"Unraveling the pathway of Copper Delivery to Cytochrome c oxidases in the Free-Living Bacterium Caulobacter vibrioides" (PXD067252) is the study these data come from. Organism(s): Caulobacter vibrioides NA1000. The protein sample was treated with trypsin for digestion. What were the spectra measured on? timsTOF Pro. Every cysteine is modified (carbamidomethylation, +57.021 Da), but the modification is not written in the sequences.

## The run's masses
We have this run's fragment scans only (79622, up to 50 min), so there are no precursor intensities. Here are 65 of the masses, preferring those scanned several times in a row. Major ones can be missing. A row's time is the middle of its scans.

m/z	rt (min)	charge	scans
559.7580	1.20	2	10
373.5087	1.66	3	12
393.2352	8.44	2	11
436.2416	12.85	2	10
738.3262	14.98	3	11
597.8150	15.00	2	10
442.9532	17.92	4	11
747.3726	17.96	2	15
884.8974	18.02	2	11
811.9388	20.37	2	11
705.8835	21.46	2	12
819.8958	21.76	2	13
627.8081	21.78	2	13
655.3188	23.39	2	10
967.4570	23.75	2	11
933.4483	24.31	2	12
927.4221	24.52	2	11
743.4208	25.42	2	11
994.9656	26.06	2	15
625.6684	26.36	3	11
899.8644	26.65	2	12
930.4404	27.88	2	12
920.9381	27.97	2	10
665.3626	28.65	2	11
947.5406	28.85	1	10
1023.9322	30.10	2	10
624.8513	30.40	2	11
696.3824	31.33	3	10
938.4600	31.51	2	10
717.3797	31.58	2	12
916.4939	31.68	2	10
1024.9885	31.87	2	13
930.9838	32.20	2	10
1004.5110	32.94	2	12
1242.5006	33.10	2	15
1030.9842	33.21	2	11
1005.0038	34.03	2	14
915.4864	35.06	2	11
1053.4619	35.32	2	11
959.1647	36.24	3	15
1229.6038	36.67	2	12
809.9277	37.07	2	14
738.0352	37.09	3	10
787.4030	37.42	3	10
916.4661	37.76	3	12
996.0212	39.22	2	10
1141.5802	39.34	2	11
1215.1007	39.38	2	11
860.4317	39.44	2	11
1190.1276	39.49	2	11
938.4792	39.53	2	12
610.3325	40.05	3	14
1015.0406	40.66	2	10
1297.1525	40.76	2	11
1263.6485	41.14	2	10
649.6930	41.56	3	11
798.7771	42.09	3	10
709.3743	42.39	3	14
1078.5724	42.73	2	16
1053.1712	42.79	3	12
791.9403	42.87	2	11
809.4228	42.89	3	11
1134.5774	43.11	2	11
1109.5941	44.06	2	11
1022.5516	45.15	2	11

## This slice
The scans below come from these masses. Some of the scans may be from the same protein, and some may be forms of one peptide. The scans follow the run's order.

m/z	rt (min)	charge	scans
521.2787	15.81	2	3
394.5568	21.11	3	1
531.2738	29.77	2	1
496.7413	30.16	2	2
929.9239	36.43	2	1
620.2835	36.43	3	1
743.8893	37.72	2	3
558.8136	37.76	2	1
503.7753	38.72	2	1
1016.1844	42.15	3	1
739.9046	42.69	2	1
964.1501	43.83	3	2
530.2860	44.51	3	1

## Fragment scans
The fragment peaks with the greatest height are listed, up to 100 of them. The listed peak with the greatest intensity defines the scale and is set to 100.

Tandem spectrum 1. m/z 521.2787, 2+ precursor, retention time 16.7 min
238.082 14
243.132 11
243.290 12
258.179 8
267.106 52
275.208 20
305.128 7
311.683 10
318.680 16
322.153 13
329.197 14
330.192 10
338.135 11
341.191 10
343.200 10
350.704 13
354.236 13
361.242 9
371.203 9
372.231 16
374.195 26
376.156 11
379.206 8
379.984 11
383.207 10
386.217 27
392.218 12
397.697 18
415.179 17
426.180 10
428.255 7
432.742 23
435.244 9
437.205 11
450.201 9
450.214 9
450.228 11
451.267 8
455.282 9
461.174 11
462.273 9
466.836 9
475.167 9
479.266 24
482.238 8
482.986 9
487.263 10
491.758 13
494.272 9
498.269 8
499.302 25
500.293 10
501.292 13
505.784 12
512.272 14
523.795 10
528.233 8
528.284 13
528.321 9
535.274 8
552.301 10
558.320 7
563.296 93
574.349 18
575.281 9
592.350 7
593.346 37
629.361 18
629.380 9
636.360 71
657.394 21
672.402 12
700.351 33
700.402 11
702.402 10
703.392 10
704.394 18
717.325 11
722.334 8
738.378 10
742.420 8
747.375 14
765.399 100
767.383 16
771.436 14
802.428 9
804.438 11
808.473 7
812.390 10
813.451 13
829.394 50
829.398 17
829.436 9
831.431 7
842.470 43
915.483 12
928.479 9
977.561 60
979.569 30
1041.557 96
Matches:
1. LVEHLQM(ox)R: 0.90
Ion assignments: 305.128: y(2)-NH3 | 322.153: y(2) | 386.217: y(3)-CH4SO | 450.214: y(3) | 451.267: a(4) | 479.266: b(4) | 499.302: y(4)-CH4SO | 512.272: parent-H2O^2 | 563.296: y(4) | 592.350: b(5) | 636.360: y(5)-CH4SO | 700.351: y(5) | 702.402: b(6)-H2O | 765.399: y(6)-CH4SO | 829.398: y(6) | 928.479: y(7) | 1041.557: parent

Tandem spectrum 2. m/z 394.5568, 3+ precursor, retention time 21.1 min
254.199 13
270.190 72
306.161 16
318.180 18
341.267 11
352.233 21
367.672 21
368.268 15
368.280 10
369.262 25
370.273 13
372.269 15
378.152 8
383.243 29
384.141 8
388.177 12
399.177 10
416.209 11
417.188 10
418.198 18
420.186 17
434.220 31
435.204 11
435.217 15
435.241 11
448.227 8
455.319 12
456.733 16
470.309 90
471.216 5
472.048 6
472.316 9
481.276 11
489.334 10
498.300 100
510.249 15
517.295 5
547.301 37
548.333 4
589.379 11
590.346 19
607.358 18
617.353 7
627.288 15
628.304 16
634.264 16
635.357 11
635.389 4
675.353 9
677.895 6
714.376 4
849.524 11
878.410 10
Matches:
1. RLVEHLQMR: 0.99
Ion assignments: 270.190: b(2) | 306.161: y(2) | 318.180: b(5)^2 | 341.267: a(3) | 352.233: b(3)-NH3 | 369.262: b(3) | 417.188: y(3)-NH3 | 434.220: y(3) | 448.227: y(7)-NH3^2 | 456.733: y(7)^2 | 470.309: a(4) | 481.276: b(4)-NH3 | 498.300: b(4) | 510.249: int(HLQM) | 547.301: y(4) | 617.353: b(5)-H2O | 635.357: b(5)

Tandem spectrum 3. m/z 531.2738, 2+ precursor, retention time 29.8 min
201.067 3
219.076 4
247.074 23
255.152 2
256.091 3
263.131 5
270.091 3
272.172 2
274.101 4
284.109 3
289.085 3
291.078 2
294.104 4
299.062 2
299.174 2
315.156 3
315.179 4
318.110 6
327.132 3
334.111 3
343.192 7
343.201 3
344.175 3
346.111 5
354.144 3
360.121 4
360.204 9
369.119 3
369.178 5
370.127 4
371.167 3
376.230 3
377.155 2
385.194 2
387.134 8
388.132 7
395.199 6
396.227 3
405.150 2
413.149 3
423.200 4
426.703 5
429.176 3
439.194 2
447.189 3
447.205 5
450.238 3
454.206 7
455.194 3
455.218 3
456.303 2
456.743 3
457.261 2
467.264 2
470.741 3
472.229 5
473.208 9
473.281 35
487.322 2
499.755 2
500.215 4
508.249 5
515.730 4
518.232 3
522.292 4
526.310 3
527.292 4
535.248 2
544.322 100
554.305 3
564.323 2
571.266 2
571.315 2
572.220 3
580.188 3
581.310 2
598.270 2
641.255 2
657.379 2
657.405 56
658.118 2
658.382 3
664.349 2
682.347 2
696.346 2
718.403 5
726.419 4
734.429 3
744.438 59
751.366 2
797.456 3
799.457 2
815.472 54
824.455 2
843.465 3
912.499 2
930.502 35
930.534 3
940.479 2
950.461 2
Matches:
1. MDASLALNAR: 0.99
Ion assignments: 219.076: a(2) | 247.074: b(2) | 299.174: int(ALN) | 318.110: b(3) | 343.201: int(ASLA) | 360.204: y(3) | 387.134: b(4)-H2O | 405.150: b(4) | 456.743: y(9)-H2O^2 | 473.281: y(4) | 500.215: b(5)-H2O | 518.232: b(5) | 527.292: y(5)-NH3 | 544.322: y(5) | 657.405: y(6) | 726.419: y(7)-H2O | 744.438: y(7) | 797.456: y(8)-H2O | 815.472: y(8) | 912.499: y(9)-H2O | 930.502: y(9)

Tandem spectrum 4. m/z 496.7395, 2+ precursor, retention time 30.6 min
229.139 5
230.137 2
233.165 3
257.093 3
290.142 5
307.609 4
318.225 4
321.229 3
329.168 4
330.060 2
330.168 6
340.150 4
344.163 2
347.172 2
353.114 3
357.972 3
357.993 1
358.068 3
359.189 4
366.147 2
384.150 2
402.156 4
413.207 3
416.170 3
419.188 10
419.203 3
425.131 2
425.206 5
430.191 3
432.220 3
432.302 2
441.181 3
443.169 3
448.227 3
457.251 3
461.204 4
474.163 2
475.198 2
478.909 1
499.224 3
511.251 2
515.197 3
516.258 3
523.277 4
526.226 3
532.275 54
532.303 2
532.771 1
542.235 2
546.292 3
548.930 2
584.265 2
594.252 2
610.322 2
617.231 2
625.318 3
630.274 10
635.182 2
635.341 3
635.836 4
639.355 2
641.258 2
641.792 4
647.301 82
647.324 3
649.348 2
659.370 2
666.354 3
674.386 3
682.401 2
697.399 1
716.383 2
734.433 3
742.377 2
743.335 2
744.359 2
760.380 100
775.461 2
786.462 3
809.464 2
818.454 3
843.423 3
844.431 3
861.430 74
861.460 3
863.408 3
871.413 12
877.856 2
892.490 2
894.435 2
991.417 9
Matches:
1. MTLDIEDR: 0.99
Ion assignments: 290.142: y(2) | 330.168: int(TLD) | 402.156: y(3)-NH3 | 419.188: y(3) | 461.204: b(4) | 532.275: y(4) | 630.274: y(5)-NH3 | 647.301: y(5) | 742.377: y(6)-H2O | 760.380: y(6) | 843.423: y(7)-H2O | 861.430: y(7)

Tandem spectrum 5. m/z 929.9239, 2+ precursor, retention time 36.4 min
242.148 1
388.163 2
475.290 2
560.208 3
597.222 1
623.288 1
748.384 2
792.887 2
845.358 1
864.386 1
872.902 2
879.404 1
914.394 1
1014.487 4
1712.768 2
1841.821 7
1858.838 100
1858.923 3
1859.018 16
Matches:
1. NCLGDWVHEASDGAISK: 0.90
Ion assignments: 388.163: b(3) | 475.290: y(5) | 560.208: b(5) | 748.384: y(8) | 792.887: y(15)^2 | 845.358: b(7) | 864.386: y(16)-NH3^2 | 872.902: y(16)^2 | 1014.487: y(10) | 1858.838: parent

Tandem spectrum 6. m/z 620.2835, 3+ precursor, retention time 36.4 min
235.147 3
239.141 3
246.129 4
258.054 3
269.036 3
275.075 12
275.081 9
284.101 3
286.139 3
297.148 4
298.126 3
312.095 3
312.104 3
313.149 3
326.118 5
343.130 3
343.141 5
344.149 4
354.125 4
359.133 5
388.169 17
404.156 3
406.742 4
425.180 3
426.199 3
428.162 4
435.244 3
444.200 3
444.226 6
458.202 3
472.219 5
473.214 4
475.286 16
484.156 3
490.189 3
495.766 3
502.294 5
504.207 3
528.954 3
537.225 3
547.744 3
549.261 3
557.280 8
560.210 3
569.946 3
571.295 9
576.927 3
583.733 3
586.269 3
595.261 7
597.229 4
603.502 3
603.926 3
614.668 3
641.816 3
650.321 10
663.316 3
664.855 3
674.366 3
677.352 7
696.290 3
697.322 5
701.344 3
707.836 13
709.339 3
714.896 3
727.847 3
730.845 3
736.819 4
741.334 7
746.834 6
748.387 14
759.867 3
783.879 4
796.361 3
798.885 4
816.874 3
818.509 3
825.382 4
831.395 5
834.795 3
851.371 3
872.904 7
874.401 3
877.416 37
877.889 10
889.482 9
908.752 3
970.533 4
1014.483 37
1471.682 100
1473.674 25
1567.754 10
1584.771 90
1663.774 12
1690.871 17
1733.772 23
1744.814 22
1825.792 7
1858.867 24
The same neutral mass as scan 5, in a different charge state and at about the same time. The peaks in common include scan 5's b(3), b(5), y(5), y(8), y(10) and y(16)^2.
Matches:
1. NCLGDWVHEASDGAISK: 0.99
Ion assignments: 258.054: b(2)-NH3 | 275.081: b(2) | 286.139: int(LGD) | 359.133: int(GDW) | 388.169: b(3) | 425.180: int(HEAS) | 428.162: b(4)-NH3 | 458.202: int(GDWV) | 472.219: int(LGDW) | 475.286: y(5) | 557.280: y(11)^2 | 560.210: b(5) | 641.816: y(12)-NH3^2 | 650.321: y(12)^2 | 677.352: y(7) | 707.836: y(13)^2 | 748.387: y(8) | 783.879: y(15)-H2O^2 | 872.904: y(16)^2 | 877.416: y(9) | 1014.483: y(10) | 1471.682: y(14) | 1567.754: y(15)-NH3 | 1584.771: y(15) | 1744.814: y(16)

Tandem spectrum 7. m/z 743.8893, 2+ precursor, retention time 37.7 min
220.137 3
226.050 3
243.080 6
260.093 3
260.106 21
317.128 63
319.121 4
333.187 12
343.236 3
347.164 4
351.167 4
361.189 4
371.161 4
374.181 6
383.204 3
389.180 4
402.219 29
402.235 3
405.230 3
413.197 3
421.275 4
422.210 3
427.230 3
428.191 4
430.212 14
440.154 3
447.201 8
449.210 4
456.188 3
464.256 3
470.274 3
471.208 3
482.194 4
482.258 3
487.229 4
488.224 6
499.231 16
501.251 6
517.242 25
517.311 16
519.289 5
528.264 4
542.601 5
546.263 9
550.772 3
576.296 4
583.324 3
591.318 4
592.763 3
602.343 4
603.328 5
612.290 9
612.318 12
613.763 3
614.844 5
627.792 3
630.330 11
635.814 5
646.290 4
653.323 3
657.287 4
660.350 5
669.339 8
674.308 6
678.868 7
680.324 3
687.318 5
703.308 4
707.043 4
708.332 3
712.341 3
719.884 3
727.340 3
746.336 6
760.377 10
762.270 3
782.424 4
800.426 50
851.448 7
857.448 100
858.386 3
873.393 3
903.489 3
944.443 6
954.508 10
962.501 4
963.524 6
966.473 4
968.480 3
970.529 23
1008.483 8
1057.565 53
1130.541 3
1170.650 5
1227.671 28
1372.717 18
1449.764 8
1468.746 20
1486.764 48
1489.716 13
Matches:
1. MQGISLGPADLAASR: 0.99
Ion assignments: 243.080: b(2)-NH3 | 260.106: b(2) | 317.128: b(3) | 333.187: y(3) | 402.219: a(4) | 430.212: b(4) | 499.231: b(5)-H2O | 517.242: b(5) | 517.311: y(5) | 612.318: b(6)-H2O | 630.330: b(6) | 669.339: b(7)-H2O | 800.426: y(8) | 857.448: y(9) | 970.529: y(10) | 1057.565: y(11) | 1170.650: y(12) | 1227.671: y(13) | 1486.764: parent

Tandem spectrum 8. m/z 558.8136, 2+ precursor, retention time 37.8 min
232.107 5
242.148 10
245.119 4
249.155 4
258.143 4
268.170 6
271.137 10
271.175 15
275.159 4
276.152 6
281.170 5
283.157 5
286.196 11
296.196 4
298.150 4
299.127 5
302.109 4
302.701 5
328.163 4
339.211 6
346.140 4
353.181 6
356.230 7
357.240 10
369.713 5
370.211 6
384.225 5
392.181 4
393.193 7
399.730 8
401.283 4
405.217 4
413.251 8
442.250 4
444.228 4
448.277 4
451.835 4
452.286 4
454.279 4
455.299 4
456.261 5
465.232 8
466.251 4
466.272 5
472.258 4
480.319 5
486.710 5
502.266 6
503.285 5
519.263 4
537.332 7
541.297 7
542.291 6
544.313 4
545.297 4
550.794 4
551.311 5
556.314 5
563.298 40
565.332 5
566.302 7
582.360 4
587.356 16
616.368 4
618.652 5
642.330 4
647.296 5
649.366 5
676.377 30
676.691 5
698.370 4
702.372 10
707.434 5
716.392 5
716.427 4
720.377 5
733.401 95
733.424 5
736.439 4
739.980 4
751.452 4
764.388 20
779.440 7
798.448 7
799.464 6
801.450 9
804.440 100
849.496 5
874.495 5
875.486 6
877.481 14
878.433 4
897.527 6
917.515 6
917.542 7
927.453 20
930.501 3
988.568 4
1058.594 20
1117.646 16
Matches:
1. GAALAGLVAMSR: 0.99
Ion assignments: 242.148: int(LAG) | 356.230: a(5) | 384.225: b(5) | 393.193: y(3) | 545.297: y(5)-H2O | 563.298: y(5) | 676.377: y(6) | 733.401: y(7) | 804.440: y(8) | 917.515: y(9) | 988.568: y(10)

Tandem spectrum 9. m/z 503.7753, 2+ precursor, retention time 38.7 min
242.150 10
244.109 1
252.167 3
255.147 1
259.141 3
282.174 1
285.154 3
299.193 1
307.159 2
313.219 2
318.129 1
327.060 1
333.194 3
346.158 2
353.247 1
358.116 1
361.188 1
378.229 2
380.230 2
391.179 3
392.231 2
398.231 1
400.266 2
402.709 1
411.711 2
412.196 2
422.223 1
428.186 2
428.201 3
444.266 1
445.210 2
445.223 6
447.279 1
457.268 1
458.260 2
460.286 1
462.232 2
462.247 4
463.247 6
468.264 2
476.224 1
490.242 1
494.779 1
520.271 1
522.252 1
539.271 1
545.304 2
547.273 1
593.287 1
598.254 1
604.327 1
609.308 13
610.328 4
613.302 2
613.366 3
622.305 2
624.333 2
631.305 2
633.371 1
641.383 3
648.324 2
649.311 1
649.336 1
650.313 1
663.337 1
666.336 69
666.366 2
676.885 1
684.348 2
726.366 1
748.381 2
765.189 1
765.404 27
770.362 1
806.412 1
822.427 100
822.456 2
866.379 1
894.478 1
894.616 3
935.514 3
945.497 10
Matches:
1. ALGVGFWTR: 0.99
Ion assignments: 242.150: b(3) | 259.141: y(2)-NH3 | 361.188: int(GVGF) | 380.230: b(5)-H2O | 391.179: int(GFW) | 402.709: y(7)-H2O^2 | 411.711: y(7)^2 | 445.223: y(3)-NH3 | 462.247: y(3) | 468.264: y(8)^2 | 490.242: int(VGFW) | 494.779: parent-H2O^2 | 545.304: b(6) | 609.308: y(4) | 648.324: y(5)-H2O | 649.311: y(5)-NH3 | 666.336: y(5) | 748.381: y(6)-NH3 | 765.404: y(6) | 822.427: y(7) | 935.514: y(8)

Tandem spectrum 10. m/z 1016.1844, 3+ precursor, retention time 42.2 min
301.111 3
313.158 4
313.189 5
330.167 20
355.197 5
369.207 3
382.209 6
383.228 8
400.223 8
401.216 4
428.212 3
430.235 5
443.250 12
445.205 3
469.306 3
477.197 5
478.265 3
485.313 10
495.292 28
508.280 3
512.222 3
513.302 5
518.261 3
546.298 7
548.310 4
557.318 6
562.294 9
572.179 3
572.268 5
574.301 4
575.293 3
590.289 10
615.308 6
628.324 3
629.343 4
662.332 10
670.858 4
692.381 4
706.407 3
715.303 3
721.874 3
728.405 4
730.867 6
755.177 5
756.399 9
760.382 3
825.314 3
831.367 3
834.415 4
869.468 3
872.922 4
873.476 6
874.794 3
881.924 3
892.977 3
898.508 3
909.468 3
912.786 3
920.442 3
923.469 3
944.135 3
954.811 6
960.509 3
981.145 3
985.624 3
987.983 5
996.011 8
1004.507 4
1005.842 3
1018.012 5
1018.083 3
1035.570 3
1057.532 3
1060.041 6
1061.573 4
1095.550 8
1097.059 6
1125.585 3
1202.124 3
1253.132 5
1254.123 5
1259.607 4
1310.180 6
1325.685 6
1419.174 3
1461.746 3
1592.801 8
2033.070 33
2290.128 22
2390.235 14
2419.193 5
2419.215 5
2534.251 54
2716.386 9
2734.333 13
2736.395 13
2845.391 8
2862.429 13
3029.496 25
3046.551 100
Matches:
1. ALQSIDQTAQSITELSNSANTLVDGDAKR: 0.90
Ion assignments: 313.189: b(3) | 330.167: int(ELS) | 382.209: b(4)-H2O | 400.223: b(4) | 485.313: a(5) | 495.292: b(5)-H2O | 513.302: b(5) | 546.298: y(5) | 615.308: y(12)-NH3^2 | 628.324: b(6) | 756.399: b(7) | 760.382: y(7) | 873.476: y(8) | 954.811: y(27)^3 | 996.011: y(19)^2 | 1060.041: y(20)^2 | 1095.550: y(21)^2 | 2419.215: y(23) | 2534.251: y(24) | 2716.386: y(26)-H2O | 2734.333: y(26) | 2845.391: y(27)-NH3 | 2862.429: y(27) | 3046.551: parent

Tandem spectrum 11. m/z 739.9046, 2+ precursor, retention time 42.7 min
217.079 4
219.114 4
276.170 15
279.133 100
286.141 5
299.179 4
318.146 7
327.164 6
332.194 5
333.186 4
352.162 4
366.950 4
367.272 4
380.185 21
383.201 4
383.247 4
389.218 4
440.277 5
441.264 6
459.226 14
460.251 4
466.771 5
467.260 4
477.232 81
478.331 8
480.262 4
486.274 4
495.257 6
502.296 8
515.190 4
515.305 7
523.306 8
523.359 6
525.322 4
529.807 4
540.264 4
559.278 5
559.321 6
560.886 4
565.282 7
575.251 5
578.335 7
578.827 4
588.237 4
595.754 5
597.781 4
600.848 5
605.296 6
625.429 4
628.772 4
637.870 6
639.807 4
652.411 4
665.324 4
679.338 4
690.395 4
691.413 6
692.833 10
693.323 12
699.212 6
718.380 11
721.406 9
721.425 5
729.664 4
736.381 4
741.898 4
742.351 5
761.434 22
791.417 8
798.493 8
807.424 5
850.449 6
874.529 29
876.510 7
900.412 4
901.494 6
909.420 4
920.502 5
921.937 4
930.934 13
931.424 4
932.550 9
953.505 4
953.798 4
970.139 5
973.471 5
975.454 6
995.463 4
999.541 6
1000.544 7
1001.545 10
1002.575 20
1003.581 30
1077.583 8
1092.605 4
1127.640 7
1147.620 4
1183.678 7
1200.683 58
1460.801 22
Matches:
1. GFFKPLAIGAPTPY: 0.99
Ion assignments: 276.170: int(FK) | 279.133: y(2) | 327.164: int(GAPT) | 352.162: b(3) | 380.185: y(3) | 459.226: y(4)-H2O | 477.232: y(4) | 480.262: b(4) | 600.848: b(12)^2 | 605.296: y(6) | 637.870: y(12)^2 | 690.395: b(6) | 718.380: y(7) | 761.434: b(7) | 874.529: b(8) | 999.541: y(10) | 1000.544: y(10) 13C | 1002.575: b(10) | 1127.640: y(11) | 1200.683: b(12)

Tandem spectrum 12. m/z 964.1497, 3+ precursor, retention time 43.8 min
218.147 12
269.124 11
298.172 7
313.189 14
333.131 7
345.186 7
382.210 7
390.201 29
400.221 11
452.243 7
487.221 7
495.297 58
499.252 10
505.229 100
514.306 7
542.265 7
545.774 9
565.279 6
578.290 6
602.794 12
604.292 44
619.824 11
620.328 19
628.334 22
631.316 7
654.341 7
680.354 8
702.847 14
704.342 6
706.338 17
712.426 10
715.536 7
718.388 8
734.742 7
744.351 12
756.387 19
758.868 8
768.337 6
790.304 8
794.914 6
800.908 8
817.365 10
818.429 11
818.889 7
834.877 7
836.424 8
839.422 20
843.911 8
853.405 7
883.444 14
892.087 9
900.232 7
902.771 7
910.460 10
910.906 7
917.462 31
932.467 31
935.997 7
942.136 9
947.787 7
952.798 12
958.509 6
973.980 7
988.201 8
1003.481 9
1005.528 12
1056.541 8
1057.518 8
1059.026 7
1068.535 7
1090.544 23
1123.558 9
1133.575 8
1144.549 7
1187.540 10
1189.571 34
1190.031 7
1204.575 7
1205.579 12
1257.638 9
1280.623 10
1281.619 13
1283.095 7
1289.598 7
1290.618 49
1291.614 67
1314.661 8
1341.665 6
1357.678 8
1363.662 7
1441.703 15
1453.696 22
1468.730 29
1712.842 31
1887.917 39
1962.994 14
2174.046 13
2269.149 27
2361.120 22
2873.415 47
Relative to scan 10, this peptide measures about 156.10 Da lighter. Recurring here: that scan's b(3), b(4), b(6) and b(7). Shifted by that mass, divided by the ion's charge: that scan's y(5) to 390.201 (y(4) here), y(7) to 604.292 (y(6) here), y(27)^3 to 902.771 (y(26)^3 here).
Matches:
1. ALQSIDQTAQSITELSNSANTLVDGDAK: 0.99
Ion assignments: 218.147: y(2) | 313.189: b(3) | 382.210: b(4)-H2O | 390.201: y(4) | 400.221: b(4) | 487.221: y(5)-H2O | 495.297: b(5)-H2O | 505.229: y(5) | 545.774: y(11)^2 | 602.794: y(12)^2 | 604.292: y(6) | 628.334: b(6) | 702.847: y(14)^2 | 756.387: b(7) | 758.868: y(15)-NH3^2 | 818.429: y(8) | 839.422: b(8)-H2O | 902.771: y(26)^3 | 910.460: b(9)-H2O | 932.467: y(9) | 1056.541: b(10) | 1059.026: y(21)-H2O^2 | 1090.544: y(11) | 1123.558: y(22)-NH3^2 | 1187.540: y(12)-NH3 | 1189.571: y(23)^2 | 1204.575: y(12) | 1280.623: y(25)-H2O^2 | 1291.614: y(13) | 1357.678: b(13) | 1468.730: b(14)-H2O | 1887.917: b(18) | 1962.994: y(19) | 2174.046: b(21) | 2269.149: b(22)-H2O | 2361.120: y(23)-NH3

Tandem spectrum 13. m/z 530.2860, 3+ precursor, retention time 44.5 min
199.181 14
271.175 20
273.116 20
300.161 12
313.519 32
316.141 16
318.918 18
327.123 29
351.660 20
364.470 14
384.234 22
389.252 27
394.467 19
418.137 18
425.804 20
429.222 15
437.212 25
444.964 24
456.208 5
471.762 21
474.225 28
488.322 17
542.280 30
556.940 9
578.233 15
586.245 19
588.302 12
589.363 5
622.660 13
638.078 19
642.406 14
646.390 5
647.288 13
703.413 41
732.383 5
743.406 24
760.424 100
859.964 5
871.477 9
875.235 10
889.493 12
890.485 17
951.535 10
Matches:
1. SALSDLLEGGGTVLTR: 0.90
Ion assignments: 389.252: y(3) | 456.208: b(5)-H2O | 474.225: b(5) | 488.322: y(4) | 589.363: y(5) | 646.390: y(6) | 703.413: y(7) | 743.406: y(8)-NH3 | 760.424: y(8) | 871.477: y(9)-H2O

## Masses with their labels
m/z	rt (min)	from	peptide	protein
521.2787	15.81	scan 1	LVEHLQM(ox)R	SMc04008-like domain-containing protein (A0A0H3C8A5)
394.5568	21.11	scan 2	RLVEHLQMR	SMc04008-like domain-containing protein (A0A0H3C8A5)
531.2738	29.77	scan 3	MDASLALNAR	SMc04008-like domain-containing protein (A0A0H3C8A5)
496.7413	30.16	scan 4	MTLDIEDR	SMc04008-like domain-containing protein (A0A0H3C8A5)
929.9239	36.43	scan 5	NCLGDWVHEASDGAISK	SMc04008-like domain-containing protein (A0A0H3C8A5)
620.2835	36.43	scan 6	NCLGDWVHEASDGAISK	SMc04008-like domain-containing protein (A0A0H3C8A5)
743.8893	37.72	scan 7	MQGISLGPADLAASR	Citrate lyase beta subunit (A0A0H3CAR4)
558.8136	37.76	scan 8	GAALAGLVAMSR	Citrate lyase beta subunit (A0A0H3CAR4)
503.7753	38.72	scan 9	ALGVGFWTR	Citrate lyase beta subunit (A0A0H3CAR4)
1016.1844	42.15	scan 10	ALQSIDQTAQSITELSNSANTLVDGDAKR	ABC membrane transporter, periplasmic component (A0A0H3C9P7)
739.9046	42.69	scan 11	GFFKPLAIGAPTPY	Citrate lyase beta subunit (A0A0H3CAR4)
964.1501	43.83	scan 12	ALQSIDQTAQSITELSNSANTLVDGDAK	ABC membrane transporter, periplasmic component (A0A0H3C9P7)
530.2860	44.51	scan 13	SALSDLLEGGGTVLTR	ABC membrane transporter, periplasmic component (A0A0H3C9P7)

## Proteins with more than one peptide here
- Scans 1, 2, 3, 4, 5 and 6: 5 peptides of SMc04008-like domain-containing protein (CCNA_01566, A0A0H3C8A5). These scans cover residues 1-8, 16-24, 41-57 and 88-97 of its 103 residues.
- Scans 7, 8, 9 and 11: 4 peptides of Citrate lyase beta subunit (CCNA_03094, A0A0H3CAR4). These scans cover residues 9-22, 71-82, 88-96 and 179-193 of its 352 residues.
- Scans 10, 12 and 13: 3 peptides of ABC membrane transporter, periplasmic component (CCNA_02405, A0A0H3C9P7). These scans cover residues 140-155 and 202-230 of its 312 residues.